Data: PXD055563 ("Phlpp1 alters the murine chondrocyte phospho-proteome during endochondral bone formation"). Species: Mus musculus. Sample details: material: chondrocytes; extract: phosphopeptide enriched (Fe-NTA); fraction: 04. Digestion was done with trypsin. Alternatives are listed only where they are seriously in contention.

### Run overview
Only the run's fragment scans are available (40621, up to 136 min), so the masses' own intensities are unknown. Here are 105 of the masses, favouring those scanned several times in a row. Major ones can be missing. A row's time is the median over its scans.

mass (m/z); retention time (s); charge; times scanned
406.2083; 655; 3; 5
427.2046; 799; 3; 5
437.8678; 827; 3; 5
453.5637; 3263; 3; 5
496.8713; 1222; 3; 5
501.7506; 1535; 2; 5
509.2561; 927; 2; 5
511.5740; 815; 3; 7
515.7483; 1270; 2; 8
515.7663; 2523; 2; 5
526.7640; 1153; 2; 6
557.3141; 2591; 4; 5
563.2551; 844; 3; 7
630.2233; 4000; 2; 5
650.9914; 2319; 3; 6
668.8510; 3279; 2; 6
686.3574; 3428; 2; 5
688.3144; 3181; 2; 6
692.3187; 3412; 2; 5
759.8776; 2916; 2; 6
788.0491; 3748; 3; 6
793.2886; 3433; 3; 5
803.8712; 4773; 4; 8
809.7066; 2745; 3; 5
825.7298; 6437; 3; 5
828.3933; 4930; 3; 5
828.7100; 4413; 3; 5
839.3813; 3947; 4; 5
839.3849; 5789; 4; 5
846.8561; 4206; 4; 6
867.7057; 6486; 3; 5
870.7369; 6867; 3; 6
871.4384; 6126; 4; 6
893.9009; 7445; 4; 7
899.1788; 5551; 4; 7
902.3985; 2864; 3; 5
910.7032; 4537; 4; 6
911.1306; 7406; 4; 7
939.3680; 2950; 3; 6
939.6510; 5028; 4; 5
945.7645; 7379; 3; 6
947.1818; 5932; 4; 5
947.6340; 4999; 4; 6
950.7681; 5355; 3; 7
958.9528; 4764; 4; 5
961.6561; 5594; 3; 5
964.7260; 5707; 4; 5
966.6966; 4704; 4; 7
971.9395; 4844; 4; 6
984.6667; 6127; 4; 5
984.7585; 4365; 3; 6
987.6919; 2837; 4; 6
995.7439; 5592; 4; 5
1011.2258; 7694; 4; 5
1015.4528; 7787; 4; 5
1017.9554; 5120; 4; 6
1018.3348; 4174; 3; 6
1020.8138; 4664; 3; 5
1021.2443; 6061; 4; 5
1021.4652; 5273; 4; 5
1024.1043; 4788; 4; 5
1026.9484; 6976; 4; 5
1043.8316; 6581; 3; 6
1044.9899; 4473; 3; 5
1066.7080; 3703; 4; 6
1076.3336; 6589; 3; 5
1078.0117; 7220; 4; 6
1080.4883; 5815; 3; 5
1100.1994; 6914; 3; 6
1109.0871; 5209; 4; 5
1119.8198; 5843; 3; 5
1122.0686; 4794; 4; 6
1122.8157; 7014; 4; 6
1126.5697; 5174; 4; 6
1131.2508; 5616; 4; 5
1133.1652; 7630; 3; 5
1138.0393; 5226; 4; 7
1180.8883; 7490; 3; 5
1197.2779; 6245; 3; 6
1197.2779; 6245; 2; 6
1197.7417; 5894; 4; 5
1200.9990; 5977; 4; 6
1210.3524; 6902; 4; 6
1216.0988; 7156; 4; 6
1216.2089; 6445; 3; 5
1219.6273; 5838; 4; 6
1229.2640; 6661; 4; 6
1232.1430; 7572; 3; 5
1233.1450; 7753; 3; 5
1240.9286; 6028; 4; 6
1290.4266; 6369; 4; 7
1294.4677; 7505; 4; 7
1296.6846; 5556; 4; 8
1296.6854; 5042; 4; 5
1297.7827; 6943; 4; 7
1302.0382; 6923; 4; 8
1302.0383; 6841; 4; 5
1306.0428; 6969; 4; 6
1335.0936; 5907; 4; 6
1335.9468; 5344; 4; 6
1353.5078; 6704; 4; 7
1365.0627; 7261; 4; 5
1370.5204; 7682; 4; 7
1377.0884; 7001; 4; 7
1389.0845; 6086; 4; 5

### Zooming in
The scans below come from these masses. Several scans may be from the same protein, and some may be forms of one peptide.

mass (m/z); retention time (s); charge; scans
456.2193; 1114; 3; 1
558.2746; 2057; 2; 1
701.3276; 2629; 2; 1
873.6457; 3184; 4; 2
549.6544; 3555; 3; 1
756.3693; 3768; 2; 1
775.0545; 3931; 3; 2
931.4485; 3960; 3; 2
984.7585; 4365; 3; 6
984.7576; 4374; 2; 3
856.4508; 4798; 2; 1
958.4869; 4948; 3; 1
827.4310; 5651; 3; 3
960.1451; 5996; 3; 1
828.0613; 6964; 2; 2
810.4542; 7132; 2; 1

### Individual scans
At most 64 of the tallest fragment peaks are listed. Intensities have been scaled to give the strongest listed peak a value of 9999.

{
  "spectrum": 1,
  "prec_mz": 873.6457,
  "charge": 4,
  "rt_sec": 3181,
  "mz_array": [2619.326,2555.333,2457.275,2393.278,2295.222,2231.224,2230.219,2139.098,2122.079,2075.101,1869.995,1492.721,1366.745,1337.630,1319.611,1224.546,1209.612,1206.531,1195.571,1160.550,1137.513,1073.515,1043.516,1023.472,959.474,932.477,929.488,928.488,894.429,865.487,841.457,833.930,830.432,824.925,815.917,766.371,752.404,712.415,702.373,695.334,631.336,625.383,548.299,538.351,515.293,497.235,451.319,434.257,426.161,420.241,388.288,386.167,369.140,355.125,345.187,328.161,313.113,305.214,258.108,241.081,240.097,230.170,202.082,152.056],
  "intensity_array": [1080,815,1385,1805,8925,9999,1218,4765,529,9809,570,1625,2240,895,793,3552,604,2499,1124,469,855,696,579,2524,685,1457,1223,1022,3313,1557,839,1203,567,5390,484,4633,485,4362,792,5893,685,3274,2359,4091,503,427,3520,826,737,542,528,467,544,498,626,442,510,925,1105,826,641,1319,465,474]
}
Proposed peptide: [TMTpro]-ENM[Oxidation]AQENSIQEQGVTS[Phospho]NTSDSESSSK[TMTpro]
Certainty: 35%
Next best: [TMTpro]-ENM[Oxidation]AQENSIQEQGVTSNTS[Phospho]DSESSSK[TMTpro] (confidence 25%); [TMTpro]-ENM[Oxidation]AQENSIQEQGVT[Phospho]SNTSDSESSSK[TMTpro] (confidence 20%); [TMTpro]-ENM[Oxidation]AQENSIQEQGVTSNT[Phospho]SDSESSSK[TMTpro] (confidence 15%)
Fragment ions, taking the likeliest candidate: 305.214 is intact tag | 386.167 is internal-QEQ | 434.257 is b1 | 451.319 is y1 | 538.351 is y2 | 548.299 is b2 | 625.383 is y3 | 631.336 is b3-CH4SO | 695.334 is b3 | 702.373 is b4-CH4SO | 712.415 is y4 | 766.371 is b4 | 830.432 is b5-CH4SO | 841.457 is y5 | 894.429 is b5 | 928.488 is y6 | 959.474 is b6-CH4SO | 1023.472 is b6 | 1043.516 is y7 | 1073.515 is b7-CH4SO | 1137.513 is b7 | 1160.550 is b8-CH4SO | 1206.531 is b8-H2O | 1224.546 is b8 | 1319.611 is b9-H2O | 1337.630 is b9

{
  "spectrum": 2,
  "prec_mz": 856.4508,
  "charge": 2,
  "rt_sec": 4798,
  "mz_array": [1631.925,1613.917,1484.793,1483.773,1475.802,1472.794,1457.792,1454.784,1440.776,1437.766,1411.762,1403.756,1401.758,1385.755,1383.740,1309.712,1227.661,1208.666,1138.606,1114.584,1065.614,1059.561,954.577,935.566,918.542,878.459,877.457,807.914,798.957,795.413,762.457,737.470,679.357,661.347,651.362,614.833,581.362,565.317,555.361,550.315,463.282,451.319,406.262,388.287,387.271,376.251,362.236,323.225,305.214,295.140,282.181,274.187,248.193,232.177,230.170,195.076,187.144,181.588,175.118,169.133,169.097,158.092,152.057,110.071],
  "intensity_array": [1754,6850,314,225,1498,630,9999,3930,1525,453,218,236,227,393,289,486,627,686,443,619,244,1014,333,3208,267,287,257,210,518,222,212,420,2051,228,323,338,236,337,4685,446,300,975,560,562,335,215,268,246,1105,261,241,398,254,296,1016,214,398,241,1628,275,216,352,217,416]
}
Proposed peptide: [TMTpro]-TGSEPTLS[Phospho]PALVR
Certainty: 99%
Fragment ions: 158.092 is y1-NH3 | 175.118 is y1 | 274.187 is y2 | 282.181 is internal-PAL | 305.214 is intact tag | 387.271 is y3 | 406.262 is b1 | 463.282 is b2 | 550.315 is b3 | 555.361 is y5 | 651.362 is a4 | 661.347 is b4-H2O | 679.357 is b4 | 737.470 is y7-H3PO4 | 877.457 is b6 | 878.459 is b6 iso1 | 935.566 is y9-H3PO4 | 1059.561 is b8-H3PO4 | 1208.666 is y12-H3PO4 | 1227.661 is b10-H3PO4

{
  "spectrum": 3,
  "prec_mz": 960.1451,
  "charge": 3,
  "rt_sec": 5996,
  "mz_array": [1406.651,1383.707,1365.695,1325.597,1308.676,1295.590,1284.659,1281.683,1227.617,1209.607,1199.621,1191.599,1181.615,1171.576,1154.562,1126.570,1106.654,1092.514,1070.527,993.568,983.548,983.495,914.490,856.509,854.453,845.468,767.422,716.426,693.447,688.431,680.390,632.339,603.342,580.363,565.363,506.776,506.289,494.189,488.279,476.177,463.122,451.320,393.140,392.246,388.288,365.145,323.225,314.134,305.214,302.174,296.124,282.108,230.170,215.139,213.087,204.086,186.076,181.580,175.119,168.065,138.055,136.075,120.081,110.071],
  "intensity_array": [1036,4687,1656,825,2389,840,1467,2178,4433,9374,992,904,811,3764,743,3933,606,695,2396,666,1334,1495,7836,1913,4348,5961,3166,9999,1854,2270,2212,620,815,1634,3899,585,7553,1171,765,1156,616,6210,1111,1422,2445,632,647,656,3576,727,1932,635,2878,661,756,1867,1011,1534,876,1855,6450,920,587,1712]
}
Proposed peptide: [TMTpro]-SNPLES[Phospho]PDTVGLITSESSDNK[TMTpro]
Certainty: 99%
Fragment ions: 213.087 is internal-PD | 215.139 is internal-IT | 296.124 is internal-PDT-H2O | 305.214 is intact tag | 314.134 is internal-PDT | 392.246 is b1 | 451.320 is y1 | 488.279 is b2-H2O | 506.289 is b2 | 565.363 is y2 | 603.342 is b3 | 680.390 is y3 | 688.431 is a4 | 716.426 is b4 | 767.422 is y4 | 845.468 is b5 | 854.453 is y5 | 914.490 is b6-H3PO4 | 983.495 is y6 | 1070.527 is y7 | 1126.570 is b8-H3PO4 | 1171.576 is y8 | 1227.617 is b9-H3PO4 | 1284.659 is y9 | 1325.597 is b9 | 1383.707 is b11-H3PO4 | 1406.651 is b10-H2O

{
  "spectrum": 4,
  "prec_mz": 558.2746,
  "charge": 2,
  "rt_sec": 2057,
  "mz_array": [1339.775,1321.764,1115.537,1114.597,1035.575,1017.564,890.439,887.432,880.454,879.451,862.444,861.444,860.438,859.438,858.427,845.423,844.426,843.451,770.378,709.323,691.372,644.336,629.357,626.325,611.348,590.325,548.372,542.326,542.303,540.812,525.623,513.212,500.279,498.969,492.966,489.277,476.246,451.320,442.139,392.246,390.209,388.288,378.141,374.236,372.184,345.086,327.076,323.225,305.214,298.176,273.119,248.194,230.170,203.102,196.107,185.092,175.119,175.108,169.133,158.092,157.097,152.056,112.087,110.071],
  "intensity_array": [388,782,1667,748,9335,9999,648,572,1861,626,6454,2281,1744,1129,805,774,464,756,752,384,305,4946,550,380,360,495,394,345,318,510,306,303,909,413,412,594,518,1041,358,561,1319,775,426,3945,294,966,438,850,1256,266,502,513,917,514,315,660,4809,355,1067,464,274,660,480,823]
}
Proposed peptide: [TMTpro]-S[Phospho]PASVDR
Certainty: 99%
Fragment ions: 112.087 is imm R-NH3 | 158.092 is y1-NH3 | 175.119 is y1 | 273.119 is y2-NH3 | 305.214 is intact tag | 372.184 is y3-NH3 | 476.246 is y4 | 542.326 is b3-H3PO4 | 626.325 is y6-H2O | 629.357 is b4-H3PO4 | 644.336 is y6 | 709.323 is b4-H2O | 843.451 is b6-H3PO4 | 1115.537 is p

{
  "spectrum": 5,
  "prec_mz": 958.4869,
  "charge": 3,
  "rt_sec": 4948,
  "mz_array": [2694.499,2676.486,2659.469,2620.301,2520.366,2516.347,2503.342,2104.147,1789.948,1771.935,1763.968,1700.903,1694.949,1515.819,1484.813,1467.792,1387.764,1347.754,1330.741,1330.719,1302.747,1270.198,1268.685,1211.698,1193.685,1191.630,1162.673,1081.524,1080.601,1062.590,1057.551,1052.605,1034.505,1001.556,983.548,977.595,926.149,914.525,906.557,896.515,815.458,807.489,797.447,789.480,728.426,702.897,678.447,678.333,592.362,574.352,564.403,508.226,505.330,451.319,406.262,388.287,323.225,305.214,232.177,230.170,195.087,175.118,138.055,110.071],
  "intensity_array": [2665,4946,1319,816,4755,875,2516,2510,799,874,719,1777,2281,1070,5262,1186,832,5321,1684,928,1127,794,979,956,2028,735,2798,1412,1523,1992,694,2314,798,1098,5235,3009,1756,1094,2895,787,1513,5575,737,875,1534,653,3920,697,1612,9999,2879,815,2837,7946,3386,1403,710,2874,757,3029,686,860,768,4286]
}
Proposed peptide: [TMTpro]-TVS[Phospho]PGSVS[Phospho]PIHGQGQAVENLK[TMTpro]
Certainty: 55%
Next best: [TMTpro]-TVSPGS[Phospho]VS[Phospho]PIHGQGQAVENLK[TMTpro] (confidence 40%)
Fragment ions, taking the likeliest candidate: 110.071 is imm H | 195.087 is internal-HG | 305.214 is intact tag | 406.262 is b1 | 451.319 is y1 | 505.330 is b2 | 564.403 is y2 | 574.352 is b3-H3PO4 | 678.447 is y3 | 728.426 is b5-H3PO4 | 789.480 is y4-H2O | 807.489 is y4 | 815.458 is b6-H3PO4 | 906.557 is y5 | 914.525 is b7-H3PO4 | 977.595 is y6 | 1081.524 is b8-H3PO4 | 1162.673 is y8 | 1330.719 is y10-NH3 | 1347.754 is y10 | 1467.792 is y11-NH3 | 1484.813 is y11 | 1694.949 is y13 | 1763.968 is y14-H3PO4 | 2104.147 is y18-H3PO4

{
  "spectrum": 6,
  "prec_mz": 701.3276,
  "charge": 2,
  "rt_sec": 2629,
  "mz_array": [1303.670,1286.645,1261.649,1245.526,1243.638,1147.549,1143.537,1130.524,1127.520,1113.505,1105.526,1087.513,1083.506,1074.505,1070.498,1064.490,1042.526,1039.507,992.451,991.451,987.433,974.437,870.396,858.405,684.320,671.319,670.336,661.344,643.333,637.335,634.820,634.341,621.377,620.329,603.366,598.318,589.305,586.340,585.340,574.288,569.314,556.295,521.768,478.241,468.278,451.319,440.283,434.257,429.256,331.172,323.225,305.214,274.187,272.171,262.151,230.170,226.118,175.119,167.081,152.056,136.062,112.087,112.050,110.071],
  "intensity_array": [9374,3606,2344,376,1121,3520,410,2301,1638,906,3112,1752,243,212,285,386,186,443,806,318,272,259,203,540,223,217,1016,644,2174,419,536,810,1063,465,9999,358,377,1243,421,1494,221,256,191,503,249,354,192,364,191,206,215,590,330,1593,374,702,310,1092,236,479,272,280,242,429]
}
Proposed peptide: [TMTpro]-YSDRFS[Phospho]SR
Certainty: 90%
Fragment ions: 112.087 is imm R-NH3 | 175.119 is y1 | 262.151 is y2 | 305.214 is intact tag | 331.172 is y3-H3PO4 | 440.283 is a1 | 468.278 is b1 | 478.241 is y4-H3PO4 | 521.768 is b6-H3PO4²⁺ | 634.341 is y5-H3PO4 | 670.336 is b3 | 1042.526 is b6-H3PO4

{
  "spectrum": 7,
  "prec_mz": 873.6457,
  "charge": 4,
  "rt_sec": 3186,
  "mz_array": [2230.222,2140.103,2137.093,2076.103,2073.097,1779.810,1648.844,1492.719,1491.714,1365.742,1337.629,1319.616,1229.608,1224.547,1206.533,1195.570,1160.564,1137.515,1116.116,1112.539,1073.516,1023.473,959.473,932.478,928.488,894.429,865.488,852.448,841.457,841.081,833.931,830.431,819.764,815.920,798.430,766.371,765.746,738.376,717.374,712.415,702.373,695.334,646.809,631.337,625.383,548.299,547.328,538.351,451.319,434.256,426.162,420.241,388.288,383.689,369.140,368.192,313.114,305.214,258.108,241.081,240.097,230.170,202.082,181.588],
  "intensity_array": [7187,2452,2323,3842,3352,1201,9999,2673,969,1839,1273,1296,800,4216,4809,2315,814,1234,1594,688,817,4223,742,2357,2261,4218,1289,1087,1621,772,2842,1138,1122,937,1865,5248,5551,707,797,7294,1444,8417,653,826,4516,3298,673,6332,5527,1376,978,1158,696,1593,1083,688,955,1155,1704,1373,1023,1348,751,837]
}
Proposed peptide: [TMTpro]-ENM[Oxidation]AQENSIQEQGVTSNTS[Phospho]DSESSSK[TMTpro]
Certainty: 65%
Next best: [TMTpro]-ENM[Oxidation]AQENSIQEQGVTS[Phospho]NTSDSESSSK[TMTpro] (confidence 15%); [TMTpro]-ENM[Oxidation]AQENSIQEQGVT[Phospho]SNTSDSESSSK[TMTpro] (confidence 10%); [TMTpro]-ENM[Oxidation]AQENSIQEQGVTSNT[Phospho]SDSESSSK[TMTpro] (confidence 5%)
Fragment ions, taking the likeliest candidate: 202.082 is internal-NS | 240.097 is internal-QE-H2O | 258.108 is internal-QE | 305.214 is intact tag | 434.256 is b1 | 451.319 is y1 | 538.351 is y2 | 548.299 is b2 | 625.383 is y3 | 631.337 is b3-CH4SO | 695.334 is b3 | 702.373 is b4-CH4SO | 712.415 is y4 | 738.376 is a4 | 766.371 is b4 | 830.431 is b5-CH4SO | 841.457 is y5 | 894.429 is b5 | 928.488 is y6 | 959.473 is b6-CH4SO | 1023.473 is b6 | 1073.516 is b7-CH4SO | 1112.539 is y8-H3PO4 | 1137.515 is b7 | 1206.533 is b8-H2O | 1224.547 is b8 | 1319.616 is b9-H2O | 1337.629 is b9 | 1779.810 is b13

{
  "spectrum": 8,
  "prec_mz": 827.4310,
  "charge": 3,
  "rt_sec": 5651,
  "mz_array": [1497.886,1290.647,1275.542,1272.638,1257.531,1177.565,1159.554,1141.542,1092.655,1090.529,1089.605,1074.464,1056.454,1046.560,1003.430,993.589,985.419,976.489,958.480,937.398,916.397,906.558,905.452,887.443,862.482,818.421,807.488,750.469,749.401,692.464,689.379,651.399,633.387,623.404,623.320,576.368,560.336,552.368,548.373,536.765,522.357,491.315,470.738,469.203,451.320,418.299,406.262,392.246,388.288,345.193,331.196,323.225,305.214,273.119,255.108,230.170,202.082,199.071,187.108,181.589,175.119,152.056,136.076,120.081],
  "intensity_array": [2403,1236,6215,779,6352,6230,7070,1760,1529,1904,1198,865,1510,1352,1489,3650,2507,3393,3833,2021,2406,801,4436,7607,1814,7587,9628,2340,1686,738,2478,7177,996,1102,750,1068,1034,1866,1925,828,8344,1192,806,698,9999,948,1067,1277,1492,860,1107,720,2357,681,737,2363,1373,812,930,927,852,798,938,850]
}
Proposed peptide: [TMTpro]-SVS[Phospho]EESANSLVSVGVEAK[TMTpro]
Certainty: 99%
Fragment ions: 187.108 is internal-VS | 202.082 is internal-NS | 255.108 is internal-SAN-H2O | 273.119 is internal-SAN | 305.214 is intact tag | 392.246 is b1 | 451.320 is y1 | 491.315 is b2 | 522.357 is y2 | 560.336 is b3-H3PO4 | 633.387 is y3-H2O | 651.399 is y3 | 689.379 is b4-H3PO4 | 750.469 is y4 | 807.488 is y5 | 818.421 is b5-H3PO4 | 905.452 is b6-H3PO4 | 906.558 is y6 | 916.397 is b5 | 976.489 is b7-H3PO4 | 985.419 is b6-H2O | 993.589 is y7 | 1003.430 is b6 | 1056.454 is b7-H2O | 1074.464 is b7 | 1090.529 is b8-H3PO4 | 1092.655 is y8 | 1177.565 is b9-H3PO4 | 1257.531 is b9-H2O | 1275.542 is b9 | 1290.647 is b10-H3PO4

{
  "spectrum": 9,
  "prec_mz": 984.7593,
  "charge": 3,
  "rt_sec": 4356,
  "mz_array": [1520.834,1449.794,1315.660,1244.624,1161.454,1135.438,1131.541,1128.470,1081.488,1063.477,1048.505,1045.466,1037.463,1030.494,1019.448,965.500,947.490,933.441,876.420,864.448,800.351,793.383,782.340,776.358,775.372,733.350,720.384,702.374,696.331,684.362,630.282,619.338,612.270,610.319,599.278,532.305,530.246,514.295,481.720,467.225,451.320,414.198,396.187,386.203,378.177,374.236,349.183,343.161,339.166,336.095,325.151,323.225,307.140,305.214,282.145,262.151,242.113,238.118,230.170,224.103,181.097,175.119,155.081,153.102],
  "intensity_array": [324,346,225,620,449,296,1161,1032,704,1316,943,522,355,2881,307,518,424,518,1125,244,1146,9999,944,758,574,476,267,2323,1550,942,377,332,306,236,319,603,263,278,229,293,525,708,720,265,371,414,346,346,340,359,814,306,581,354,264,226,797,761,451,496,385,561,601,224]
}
Proposed peptide: [TMTpro]-S[Phospho]GTSTPTTPGS[Phospho]TAITPGT[Phospho]PPSYSSR
Certainty: 55%
Next best: [TMTpro]-SGT[Phospho]STPTT[Phospho]PGSTAITPGT[Phospho]PPSYSSR (confidence 20%); [TMTpro]-SGT[Phospho]STPTTPGS[Phospho]TAITPGT[Phospho]PPSYSSR (confidence 5%); none of these (confidence 20%)
Fragment ions, taking the likeliest candidate: 155.081 is internal-PG | 175.119 is y1 | 262.151 is y2 | 282.145 is internal-PPS | 305.214 is intact tag | 336.095 is internal-PGT[Phospho] | 349.183 is y3 | 467.225 is y9-H3PO4²⁺ | 532.305 is b3-H3PO4 | 599.278 is y5 | 612.270 is b3-H2O | 619.338 is b4-H3PO4 | 630.282 is b3 | 696.331 is y6 | 720.384 is b5-H3PO4 | 775.372 is y7-H2O | 776.358 is y7-NH3 | 793.383 is y7 | 800.351 is b5-H2O | 876.420 is y8-H3PO4 | 933.441 is y9-H3PO4 | 1030.494 is y10-H3PO4 | 1128.470 is y10 | 1131.541 is y11-H3PO4 | 1244.624 is y12-H3PO4 | 1315.660 is y13-H3PO4

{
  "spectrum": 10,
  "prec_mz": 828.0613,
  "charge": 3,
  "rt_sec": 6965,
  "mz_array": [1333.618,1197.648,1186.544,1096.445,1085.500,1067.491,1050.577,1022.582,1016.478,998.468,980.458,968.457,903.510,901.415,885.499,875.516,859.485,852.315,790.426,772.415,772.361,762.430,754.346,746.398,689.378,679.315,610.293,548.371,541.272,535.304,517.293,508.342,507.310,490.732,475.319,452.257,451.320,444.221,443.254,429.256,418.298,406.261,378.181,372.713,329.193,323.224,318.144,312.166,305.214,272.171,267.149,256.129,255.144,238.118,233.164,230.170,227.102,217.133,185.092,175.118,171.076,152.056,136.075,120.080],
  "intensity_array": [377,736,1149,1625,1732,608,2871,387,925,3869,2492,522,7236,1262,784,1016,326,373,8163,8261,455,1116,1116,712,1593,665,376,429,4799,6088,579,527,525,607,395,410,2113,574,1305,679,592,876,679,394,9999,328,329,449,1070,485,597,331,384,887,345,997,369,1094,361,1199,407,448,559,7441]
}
Proposed peptide: [TMTpro]-TEPGTLFFT[Phospho]SPFGSSPN[Deamidated]GPR at M+1
Certainty: 90%
Fragment ions: 120.080 is imm F | 175.118 is y1 | 185.092 is internal-SP | 227.102 is internal-EP | 238.118 is internal-PGT-H2O | 255.144 is y2-NH3 | 256.129 is internal-PGT | 272.171 is y2 | 305.214 is intact tag | 312.166 is y3-NH3 | 329.193 is y3 | 406.261 is b1 | 444.221 is y4 | 507.310 is a2 | 517.293 is b2-H2O | 535.304 is b2 | 541.272 is y5 | 610.293 is y6-H2O | 689.378 is b4 | 754.346 is y8-H2O | 762.430 is a5 | 772.361 is y8 | 772.415 is b5-H2O | 790.426 is b5 | 875.516 is a6 | 885.499 is b6-H2O | 901.415 is y9-H2O | 903.510 is b6 | 998.468 is y10-H2O | 1016.478 is y10 | 1022.582 is a7 | 1050.577 is b7 | 1085.500 is y11-H2O | 1186.544 is y12-H3PO4 | 1197.648 is b8 | 1333.618 is y13-H3PO4

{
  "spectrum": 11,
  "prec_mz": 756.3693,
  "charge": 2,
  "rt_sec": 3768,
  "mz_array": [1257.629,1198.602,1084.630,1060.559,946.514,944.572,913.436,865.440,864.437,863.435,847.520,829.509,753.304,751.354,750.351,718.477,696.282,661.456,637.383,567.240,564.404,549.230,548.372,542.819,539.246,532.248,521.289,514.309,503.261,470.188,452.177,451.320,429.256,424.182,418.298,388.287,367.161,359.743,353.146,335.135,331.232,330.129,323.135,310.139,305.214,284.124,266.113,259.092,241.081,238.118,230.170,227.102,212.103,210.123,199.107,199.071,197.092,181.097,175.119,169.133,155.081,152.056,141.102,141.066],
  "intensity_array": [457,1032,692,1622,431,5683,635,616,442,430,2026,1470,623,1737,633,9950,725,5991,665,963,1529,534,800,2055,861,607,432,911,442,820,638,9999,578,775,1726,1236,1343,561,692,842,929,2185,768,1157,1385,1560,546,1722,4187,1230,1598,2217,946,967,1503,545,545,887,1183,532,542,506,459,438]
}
Proposed peptide: [Acetyl]-SEAGT[Phospho]PEGPIK[TMTpro]
Certainty: 99%
Fragment ions: 155.081 is internal-GP | 199.107 is internal-PE-CO | 227.102 is internal-PE | 241.081 is b2-H2O | 259.092 is b2 | 266.113 is internal-PEG-H2O | 284.124 is internal-PEG | 305.214 is intact tag | 330.129 is b3 | 451.320 is y1 | 470.188 is b5-H3PO4 | 514.309 is y7-H3PO4²⁺ | 542.819 is y8-H3PO4²⁺ | 564.404 is y2 | 567.240 is b6-H3PO4 | 661.456 is y3 | 696.282 is b7-H3PO4 | 718.477 is y4 | 753.304 is b8-H3PO4 | 829.509 is y5-H2O | 847.520 is y5 | 944.572 is y6 | 1084.630 is y8-H3PO4

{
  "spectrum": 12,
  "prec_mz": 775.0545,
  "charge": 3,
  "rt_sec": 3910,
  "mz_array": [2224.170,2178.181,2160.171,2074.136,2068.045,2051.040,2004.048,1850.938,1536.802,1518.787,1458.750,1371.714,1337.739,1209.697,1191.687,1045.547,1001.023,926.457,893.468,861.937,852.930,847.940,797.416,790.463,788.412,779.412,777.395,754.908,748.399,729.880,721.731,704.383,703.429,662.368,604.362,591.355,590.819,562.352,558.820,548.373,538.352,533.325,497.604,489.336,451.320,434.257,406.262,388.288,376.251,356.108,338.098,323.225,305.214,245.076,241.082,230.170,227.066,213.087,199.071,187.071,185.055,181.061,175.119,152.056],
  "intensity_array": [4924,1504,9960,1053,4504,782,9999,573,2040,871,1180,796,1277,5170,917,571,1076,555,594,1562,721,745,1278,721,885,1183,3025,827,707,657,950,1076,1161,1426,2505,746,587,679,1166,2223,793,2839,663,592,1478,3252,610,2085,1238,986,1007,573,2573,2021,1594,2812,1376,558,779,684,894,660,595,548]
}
Proposed peptide: [TMTpro]-ALDVSAS[Phospho]DEEM[Oxidation]ARPK[TMTpro]
Certainty: 80%
Next best: [TMTpro]-ALDVS[Phospho]ASDEEM[Oxidation]ARPK[TMTpro] (confidence 10%)
Fragment ions, taking the likeliest candidate: 305.214 is intact tag | 376.251 is b1 | 451.320 is y1 | 489.336 is b2 | 548.373 is y2 | 558.820 is y7-CH4SO²⁺ | 590.819 is y7²⁺ | 604.362 is b3 | 703.429 is b4 | 790.463 is b5 | 1045.547 is b8-H3PO4

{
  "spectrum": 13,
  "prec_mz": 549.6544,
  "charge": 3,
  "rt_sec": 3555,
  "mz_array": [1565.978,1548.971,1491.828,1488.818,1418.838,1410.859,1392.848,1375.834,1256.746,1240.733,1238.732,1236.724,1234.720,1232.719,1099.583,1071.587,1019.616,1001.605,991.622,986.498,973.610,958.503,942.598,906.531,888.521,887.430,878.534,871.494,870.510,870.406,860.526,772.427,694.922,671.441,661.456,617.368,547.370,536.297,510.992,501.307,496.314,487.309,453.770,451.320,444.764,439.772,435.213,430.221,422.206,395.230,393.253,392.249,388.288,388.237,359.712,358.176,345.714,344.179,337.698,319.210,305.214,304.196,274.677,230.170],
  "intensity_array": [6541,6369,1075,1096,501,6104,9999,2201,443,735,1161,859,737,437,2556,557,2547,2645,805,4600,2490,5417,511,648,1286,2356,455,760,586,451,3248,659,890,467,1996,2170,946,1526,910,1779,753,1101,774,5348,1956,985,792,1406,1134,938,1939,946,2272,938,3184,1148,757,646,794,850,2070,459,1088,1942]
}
Proposed peptide: [TMTpro]-SRS[Phospho]TAVIPK[TMTpro]
Certainty: 95%
Next best: [TMTpro]-SRST[Phospho]AVIPK[TMTpro] (confidence 5%)
Fragment ions, taking the likeliest candidate: 274.677 is b2²⁺ | 305.214 is intact tag | 358.176 is b3²⁺ | 359.712 is b4-H3PO4²⁺ | 392.249 is b1 | 395.230 is b5-H3PO4²⁺ | 435.213 is b5-H2O²⁺ | 444.764 is b6-H3PO4²⁺ | 451.320 is y1 | 501.307 is b7-H3PO4²⁺ | 617.368 is b3-H3PO4 | 661.456 is y3 | 870.406 is b5-NH3 | 887.430 is b5 | 888.521 is b6-H3PO4 | 958.503 is a6 | 986.498 is b6 | 1001.605 is b7-H3PO4 | 1071.587 is a7 | 1099.583 is b7

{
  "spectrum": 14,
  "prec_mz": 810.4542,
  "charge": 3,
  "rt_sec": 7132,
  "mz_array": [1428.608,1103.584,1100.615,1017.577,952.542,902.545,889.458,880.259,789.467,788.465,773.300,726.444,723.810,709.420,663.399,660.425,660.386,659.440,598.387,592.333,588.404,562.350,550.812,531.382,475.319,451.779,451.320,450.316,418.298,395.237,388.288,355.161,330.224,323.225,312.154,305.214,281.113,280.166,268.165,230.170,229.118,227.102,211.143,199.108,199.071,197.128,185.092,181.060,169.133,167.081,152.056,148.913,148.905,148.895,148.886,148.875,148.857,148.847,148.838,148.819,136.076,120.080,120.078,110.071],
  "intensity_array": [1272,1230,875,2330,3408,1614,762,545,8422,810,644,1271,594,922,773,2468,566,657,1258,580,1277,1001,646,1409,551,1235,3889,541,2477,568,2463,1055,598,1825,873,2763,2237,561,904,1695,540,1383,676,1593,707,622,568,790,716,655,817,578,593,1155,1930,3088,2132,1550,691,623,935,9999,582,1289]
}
Proposed peptide: [TMTpro]-ILEEIDTM[Oxidation]VLPEQFK[TMTpro]
Certainty: 99%
Fragment ions: 120.080 is imm F | 199.108 is internal-PE-CO | 211.143 is internal-LP | 227.102 is internal-PE | 229.118 is internal-ID | 305.214 is intact tag | 355.161 is internal-PEQ | 418.298 is b1 | 451.320 is y1 | 531.382 is b2 | 598.387 is y2 | 660.425 is b3 | 709.420 is y3-NH3 | 726.444 is y3 | 789.467 is b4 | 902.545 is b5 | 952.542 is y5 | 1017.577 is b6 | 1100.615 is b7-H2O

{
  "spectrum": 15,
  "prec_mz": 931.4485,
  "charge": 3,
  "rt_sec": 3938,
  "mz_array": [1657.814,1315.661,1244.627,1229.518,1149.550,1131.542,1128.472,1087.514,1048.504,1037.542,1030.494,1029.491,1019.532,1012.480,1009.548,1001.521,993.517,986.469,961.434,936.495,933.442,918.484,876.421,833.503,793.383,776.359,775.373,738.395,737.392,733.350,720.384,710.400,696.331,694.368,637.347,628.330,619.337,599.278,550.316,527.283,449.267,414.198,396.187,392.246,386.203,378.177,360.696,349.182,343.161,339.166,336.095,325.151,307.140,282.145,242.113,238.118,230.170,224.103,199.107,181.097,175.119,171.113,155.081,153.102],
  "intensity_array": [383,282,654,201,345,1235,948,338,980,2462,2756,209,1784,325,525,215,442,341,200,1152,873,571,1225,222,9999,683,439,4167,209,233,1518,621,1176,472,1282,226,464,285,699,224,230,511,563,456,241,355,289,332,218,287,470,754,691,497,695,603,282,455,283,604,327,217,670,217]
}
Proposed peptide: [TMTpro]-SGTSTPTTPGSTAITPGT[Phospho]PPSYSSR
Certainty: 99%
Fragment ions: 155.081 is internal-PG | 171.113 is internal-TP-CO | 175.119 is y1 | 181.097 is internal-TP-H2O | 199.107 is internal-TP | 224.103 is internal-PGS-H2O | 242.113 is internal-PGS | 282.145 is internal-PPS | 336.095 is internal-PGT[Phospho] | 343.161 is internal-TPGS | 349.182 is y3 | 392.246 is b1 | 414.198 is internal-PGSTA | 449.267 is b2 | 527.283 is internal-PGSTAI | 550.316 is b3 | 599.278 is y5 | 619.337 is b4-H2O | 637.347 is b4 | 696.331 is y6 | 710.400 is a5 | 720.384 is b5-H2O | 738.395 is b5 | 775.373 is y7-H2O | 776.359 is y7-NH3 | 793.383 is y7 | 876.421 is y8-H3PO4 | 918.484 is b7-H2O | 933.442 is y9-H3PO4 | 936.495 is b7 | 1009.548 is a8 | 1019.532 is b8-H2O | 1030.494 is y10-H3PO4 | 1037.542 is b8 | 1128.472 is y10 | 1131.542 is y11-H3PO4 | 1229.518 is y11 | 1244.627 is y12-H3PO4 | 1315.661 is y13-H3PO4 | 1657.814 is y17-H3PO4

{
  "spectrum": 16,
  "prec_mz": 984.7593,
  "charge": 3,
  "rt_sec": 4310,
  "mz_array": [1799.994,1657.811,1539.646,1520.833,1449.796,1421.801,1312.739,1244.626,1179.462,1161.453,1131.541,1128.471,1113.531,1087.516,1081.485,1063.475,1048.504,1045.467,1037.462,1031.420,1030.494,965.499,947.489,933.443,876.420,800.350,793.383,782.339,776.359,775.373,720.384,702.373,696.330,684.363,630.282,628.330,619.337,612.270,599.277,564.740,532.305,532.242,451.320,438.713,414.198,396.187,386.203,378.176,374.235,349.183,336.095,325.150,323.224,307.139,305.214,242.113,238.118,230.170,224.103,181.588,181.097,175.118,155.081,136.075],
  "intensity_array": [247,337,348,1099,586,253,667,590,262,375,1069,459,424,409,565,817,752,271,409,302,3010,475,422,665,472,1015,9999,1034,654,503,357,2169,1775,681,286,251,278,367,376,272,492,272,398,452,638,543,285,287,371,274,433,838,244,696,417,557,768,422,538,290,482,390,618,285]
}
Relative to scan 15, the neutral mass is about 159.93 Da heavier. Shared peaks include scan 15's y1, y3, y5, y6, y7 and y10.
Proposed peptide: [TMTpro]-S[Phospho]GTSTPTT[Phospho]PGSTAITPGT[Phospho]PPSYSSR
Certainty: 55%
Next best: [TMTpro]-S[Phospho]GTST[Phospho]PTTPGSTAITPGT[Phospho]PPSYSSR (confidence 25%); [TMTpro]-S[Phospho]GTSTPT[Phospho]TPGSTAITPGT[Phospho]PPSYSSR (confidence 15%)
Fragment ions, taking the likeliest candidate: 136.075 is imm Y | 155.081 is internal-PG | 175.118 is y1 | 224.103 is internal-PGS-H2O | 242.113 is internal-PGS | 305.214 is intact tag | 336.095 is internal-T[Phospho]PG | 349.183 is y3 | 414.198 is internal-PGSTA | 438.713 is y8-H3PO4²⁺ | 532.242 is internal-PPSYS | 532.305 is b3-H3PO4 | 564.740 is y10²⁺ | 599.277 is y5 | 612.270 is b3-H2O | 619.337 is b4-H3PO4 | 630.282 is b3 | 696.330 is y6 | 720.384 is b5-H3PO4 | 775.373 is y7-H2O | 776.359 is y7-NH3 | 793.383 is y7 | 800.350 is b5-H2O | 876.420 is y8-H3PO4 | 933.443 is y9-H3PO4 | 1030.494 is y10-H3PO4 | 1031.420 is y9 | 1128.471 is y10 | 1131.541 is y11-H3PO4 | 1179.462 is b8-H2O | 1244.626 is y12-H3PO4 | 1657.811 is y17-H3PO4

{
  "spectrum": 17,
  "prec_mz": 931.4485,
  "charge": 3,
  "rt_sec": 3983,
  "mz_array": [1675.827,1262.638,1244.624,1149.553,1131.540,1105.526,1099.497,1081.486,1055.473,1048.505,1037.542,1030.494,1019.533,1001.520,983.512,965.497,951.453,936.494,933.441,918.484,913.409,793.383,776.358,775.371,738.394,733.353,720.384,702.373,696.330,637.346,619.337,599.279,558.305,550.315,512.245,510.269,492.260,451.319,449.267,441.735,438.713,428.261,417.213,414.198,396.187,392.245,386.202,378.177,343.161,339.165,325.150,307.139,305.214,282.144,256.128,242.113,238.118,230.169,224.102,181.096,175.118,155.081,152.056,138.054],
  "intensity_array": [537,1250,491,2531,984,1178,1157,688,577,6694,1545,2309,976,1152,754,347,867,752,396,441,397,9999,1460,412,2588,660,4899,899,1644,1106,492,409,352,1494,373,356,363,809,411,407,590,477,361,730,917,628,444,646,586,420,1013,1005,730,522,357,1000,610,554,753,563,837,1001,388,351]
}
The same precursor as scan 15. A modification may sit on another residue here, which would move the fragments between the two sites. Recurring here: scan 15's b3, b4, b5, b7, y1, y5, y6 and y7.
Proposed peptide: [TMTpro]-SGTSTPTT[Phospho]PGSTAITPGTPPSYSSR
Certainty: 75%
Next best: [TMTpro]-SGTSTPTTPGS[Phospho]TAITPGTPPSYSSR (confidence 15%); [TMTpro]-SGTSTPTTPGST[Phospho]AITPGTPPSYSSR (confidence 5%)
Fragment ions, taking the likeliest candidate: 155.081 is internal-PG | 175.118 is y1 | 224.102 is internal-PGS-H2O | 238.118 is internal-TPG-H2O | 242.113 is internal-PGS | 256.128 is internal-TPG | 282.144 is internal-PPS | 305.214 is intact tag | 343.161 is internal-PGST | 392.245 is b1 | 414.198 is internal-PGSTA | 438.713 is y8-H2O²⁺ | 449.267 is b2 | 512.245 is y4 | 550.315 is b3 | 599.279 is y5 | 619.337 is b4-H2O | 637.346 is b4 | 696.330 is y6 | 720.384 is b5-H2O | 738.394 is b5 | 775.371 is y7-H2O | 776.358 is y7-NH3 | 793.383 is y7 | 918.484 is b7-H2O | 933.441 is y9-H2O | 936.494 is b7 | 951.453 is y9 | 1019.533 is b8-H3PO4 | 1030.494 is y10-H2O | 1048.505 is y10 | 1099.497 is b8-H2O | 1131.540 is y11-H2O | 1149.553 is y11 | 1244.624 is y12-H2O | 1262.638 is y12 | 1675.827 is y17

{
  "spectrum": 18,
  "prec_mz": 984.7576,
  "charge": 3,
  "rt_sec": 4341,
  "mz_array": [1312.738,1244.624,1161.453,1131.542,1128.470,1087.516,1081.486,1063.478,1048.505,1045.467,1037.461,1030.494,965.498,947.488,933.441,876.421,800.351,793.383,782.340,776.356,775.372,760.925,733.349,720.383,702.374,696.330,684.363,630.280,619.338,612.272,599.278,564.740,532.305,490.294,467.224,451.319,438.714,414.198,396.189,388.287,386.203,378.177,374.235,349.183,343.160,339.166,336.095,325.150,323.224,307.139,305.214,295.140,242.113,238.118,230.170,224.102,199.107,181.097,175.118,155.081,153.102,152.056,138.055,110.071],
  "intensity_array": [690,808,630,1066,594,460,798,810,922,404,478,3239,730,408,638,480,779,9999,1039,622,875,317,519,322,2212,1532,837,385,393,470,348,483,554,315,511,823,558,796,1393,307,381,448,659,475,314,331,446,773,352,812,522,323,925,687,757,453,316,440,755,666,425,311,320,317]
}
Proposed peptide: [TMTpro]-S[Phospho]GTSTPTT[Phospho]PGSTAITPGT[Phospho]PPSYSSR
Certainty: 45%
Next best: [TMTpro]-S[Phospho]GTSTPTTPGS[Phospho]TAITPGT[Phospho]PPSYSSR (confidence 15%); [TMTpro]-S[Phospho]GTST[Phospho]PTTPGSTAITPGT[Phospho]PPSYSSR (confidence 15%); [TMTpro]-S[Phospho]GTSTPT[Phospho]TPGSTAITPGT[Phospho]PPSYSSR (confidence 10%); none of these (confidence 15%)
Fragment ions, taking the likeliest candidate: 155.081 is internal-PG | 175.118 is y1 | 181.097 is internal-TP-H2O | 199.107 is internal-TP | 224.102 is internal-PGS-H2O | 242.113 is internal-PGS | 305.214 is intact tag | 336.095 is internal-T[Phospho]PG | 343.160 is internal-PGST | 349.183 is y3 | 414.198 is internal-PGSTA | 438.714 is y8-H3PO4²⁺ | 467.224 is y9-H3PO4²⁺ | 532.305 is b3-H3PO4 | 564.740 is y10²⁺ | 599.278 is y5 | 612.272 is b3-H2O | 619.338 is b4-H3PO4 | 630.280 is b3 | 696.330 is y6 | 720.383 is b5-H3PO4 | 775.372 is y7-H2O | 776.356 is y7-NH3 | 793.383 is y7 | 800.351 is b5-H2O | 876.421 is y8-H3PO4 | 933.441 is y9-H3PO4 | 1030.494 is y10-H3PO4 | 1128.470 is y10 | 1131.542 is y11-H3PO4 | 1244.624 is y12-H3PO4

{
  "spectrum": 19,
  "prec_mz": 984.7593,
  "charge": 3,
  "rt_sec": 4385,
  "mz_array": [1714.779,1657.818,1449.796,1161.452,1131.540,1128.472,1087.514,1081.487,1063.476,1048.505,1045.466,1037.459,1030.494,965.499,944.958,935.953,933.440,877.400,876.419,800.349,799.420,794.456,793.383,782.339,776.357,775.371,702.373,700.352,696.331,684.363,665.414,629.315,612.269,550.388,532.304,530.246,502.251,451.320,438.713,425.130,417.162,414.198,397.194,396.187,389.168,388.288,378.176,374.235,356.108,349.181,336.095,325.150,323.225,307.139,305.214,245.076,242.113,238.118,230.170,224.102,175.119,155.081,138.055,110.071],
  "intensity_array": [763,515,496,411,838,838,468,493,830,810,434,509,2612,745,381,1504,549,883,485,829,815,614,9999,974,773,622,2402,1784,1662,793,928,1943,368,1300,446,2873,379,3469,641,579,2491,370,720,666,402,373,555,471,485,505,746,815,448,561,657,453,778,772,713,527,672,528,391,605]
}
Proposed peptide: [TMTpro]-S[Phospho]GTST[Phospho]PTTPGSTAITPGT[Phospho]PPSYSSR
Certainty: 45%
Next best: [TMTpro]-S[Phospho]GTS[Phospho]TPTTPGSTAITPGT[Phospho]PPSYSSR (confidence 25%); [TMTpro]-S[Phospho]GTSTPTT[Phospho]PGSTAITPGT[Phospho]PPSYSSR (confidence 10%); none of these (confidence 20%)
Fragment ions, taking the likeliest candidate: 175.119 is y1 | 224.102 is internal-PGS-H2O | 242.113 is internal-PGS | 305.214 is intact tag | 336.095 is internal-PGT[Phospho] | 349.181 is y3 | 397.194 is y7²⁺ | 414.198 is internal-PGSTA | 438.713 is y8-H3PO4²⁺ | 532.304 is b3-H3PO4 | 612.269 is b3-H2O | 696.331 is y6 | 775.371 is y7-H2O | 776.357 is y7-NH3 | 793.383 is y7 | 800.349 is b5-H3PO4 | 876.419 is y8-H3PO4 | 933.440 is y9-H3PO4 | 1030.494 is y10-H3PO4 | 1128.472 is y10 | 1131.540 is y11-H3PO4 | 1657.818 is y17-H3PO4

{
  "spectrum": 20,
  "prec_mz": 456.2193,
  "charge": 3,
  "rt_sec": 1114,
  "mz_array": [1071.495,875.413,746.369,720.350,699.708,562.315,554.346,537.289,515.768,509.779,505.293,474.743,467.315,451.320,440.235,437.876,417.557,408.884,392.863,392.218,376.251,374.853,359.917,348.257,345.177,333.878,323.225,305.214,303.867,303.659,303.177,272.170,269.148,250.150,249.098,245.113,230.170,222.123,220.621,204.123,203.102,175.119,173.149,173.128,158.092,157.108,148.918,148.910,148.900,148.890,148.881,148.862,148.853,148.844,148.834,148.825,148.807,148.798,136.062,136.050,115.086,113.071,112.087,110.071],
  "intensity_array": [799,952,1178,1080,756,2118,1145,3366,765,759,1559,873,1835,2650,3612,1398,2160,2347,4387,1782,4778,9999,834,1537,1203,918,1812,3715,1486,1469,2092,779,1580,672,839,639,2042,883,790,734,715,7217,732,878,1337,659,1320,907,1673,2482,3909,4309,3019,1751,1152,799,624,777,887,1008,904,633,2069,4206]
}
Proposed peptide: [TMTpro]-AEGTS[Phospho]PHQR
Certainty: 98%
Fragment ions: 110.071 is imm H | 112.087 is imm R-NH3 | 157.108 is y1-H2O | 158.092 is y1-NH3 | 175.119 is y1 | 220.621 is y3²⁺ | 269.148 is y4²⁺ | 303.177 is y2 | 303.659 is y5-H3PO4²⁺ | 305.214 is intact tag | 348.257 is a1 | 376.251 is b1 | 440.235 is y3 | 505.293 is b2 | 537.289 is y4 | 562.315 is b3

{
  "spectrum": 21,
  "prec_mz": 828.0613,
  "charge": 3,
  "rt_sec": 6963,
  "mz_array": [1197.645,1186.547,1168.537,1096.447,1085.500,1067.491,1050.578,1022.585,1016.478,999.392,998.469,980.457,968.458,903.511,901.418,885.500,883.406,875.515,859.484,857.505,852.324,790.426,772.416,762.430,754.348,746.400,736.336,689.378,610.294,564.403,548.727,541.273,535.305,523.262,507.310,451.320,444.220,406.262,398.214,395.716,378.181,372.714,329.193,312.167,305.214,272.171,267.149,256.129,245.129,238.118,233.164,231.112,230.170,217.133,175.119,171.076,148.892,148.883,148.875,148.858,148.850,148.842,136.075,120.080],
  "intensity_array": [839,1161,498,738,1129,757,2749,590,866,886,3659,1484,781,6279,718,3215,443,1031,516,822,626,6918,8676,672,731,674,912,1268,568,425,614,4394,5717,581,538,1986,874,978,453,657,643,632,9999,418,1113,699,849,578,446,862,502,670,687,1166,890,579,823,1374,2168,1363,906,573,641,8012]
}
Proposed peptide: [TMTpro]-TEPGTLFFT[Phospho]SPFGSSPN[Deamidated]GPR at M+1
Certainty: 90%
Fragment ions: 120.080 is imm F | 175.119 is y1 | 217.133 is internal-PF-CO | 238.118 is internal-PGT-H2O | 245.129 is internal-PF | 256.129 is internal-PGT | 272.171 is y2 | 305.214 is intact tag | 312.167 is y3-NH3 | 329.193 is y3 | 406.262 is b1 | 444.220 is y4 | 507.310 is a2 | 535.305 is b2 | 541.273 is y5 | 610.294 is y6-H2O | 689.378 is b4 | 754.348 is y8-H2O | 762.430 is a5 | 772.416 is b5-H2O | 790.426 is b5 | 875.515 is a6 | 885.500 is b6-H2O | 901.418 is y9-H2O | 903.511 is b6 | 998.469 is y10-H2O | 1016.478 is y10 | 1022.585 is a7 | 1050.578 is b7 | 1085.500 is y11-H2O | 1186.547 is y12-H3PO4 | 1197.645 is b8

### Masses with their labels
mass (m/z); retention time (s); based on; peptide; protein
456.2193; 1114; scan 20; [TMTpro]-AEGTS[Phospho]PHQR; Triobp
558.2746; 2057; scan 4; [TMTpro]-S[Phospho]PASVDR; Srsf5
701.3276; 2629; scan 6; [TMTpro]-YSDRFS[Phospho]SR; Srsf5
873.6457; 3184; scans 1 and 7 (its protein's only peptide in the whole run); [TMTpro]-ENM[Oxidation]AQENSIQEQGVTSNTS[Phospho]DSESSSK[TMTpro] (site uncertain); Dlg3 (rests on one peptide)
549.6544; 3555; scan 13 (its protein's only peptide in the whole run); [TMTpro]-SRS[Phospho]TAVIPK[TMTpro] (site uncertain); Scaper (rests on one peptide)
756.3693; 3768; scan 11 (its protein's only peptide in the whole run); [Acetyl]-SEAGT[Phospho]PEGPIK[TMTpro]; Mustn1 (rests on one peptide)
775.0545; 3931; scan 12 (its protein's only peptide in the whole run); [TMTpro]-ALDVSAS[Phospho]DEEM[Oxidation]ARPK[TMTpro] (site uncertain); Apeh (rests on one peptide)
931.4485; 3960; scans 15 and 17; [TMTpro]-SGTSTPTTPGSTAITPGT[Phospho]PPSYSSR; Map2
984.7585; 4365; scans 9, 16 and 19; [TMTpro]-S[Phospho]GTSTPTTPGS[Phospho]TAITPGT[Phospho]PPSYSSR (site uncertain); Map2
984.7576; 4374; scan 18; [TMTpro]-S[Phospho]GTSTPTT[Phospho]PGSTAITPGT[Phospho]PPSYSSR (site uncertain); Map2
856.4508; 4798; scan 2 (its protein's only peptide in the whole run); [TMTpro]-TGSEPTLS[Phospho]PALVR; Bcar3 (rests on one peptide)
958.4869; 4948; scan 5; [TMTpro]-TVS[Phospho]PGSVS[Phospho]PIHGQGQAVENLK[TMTpro] (site uncertain); Itsn2
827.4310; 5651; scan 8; [TMTpro]-SVS[Phospho]EESANSLVSVGVEAK[TMTpro]; Kmt2c
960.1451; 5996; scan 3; [TMTpro]-SNPLES[Phospho]PDTVGLITSESSDNK[TMTpro]; Kmt2c
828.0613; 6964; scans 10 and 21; [TMTpro]-TEPGTLFFT[Phospho]SPFGSSPN[Deamidated]GPR at M+1; Kmt2c
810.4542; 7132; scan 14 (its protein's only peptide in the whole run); [TMTpro]-ILEEIDTM[Oxidation]VLPEQFK[TMTpro]; Bag1 (rests on one peptide)

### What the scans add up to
- Scans 3, 8, 10 and 21: 3 peptides of Histone-lysine N-methyltransferase 2C (Kmt2c, Q8BRH4). These scans cover residues 111-128, 588-608 and 4050-4069 of its 4903 residues.
- Scans 4 and 6: 2 peptides of Serine/arginine-rich splicing factor 5 (Srsf5, O35326). These scans cover residues 85-92 and 247-253 of its 269 residues.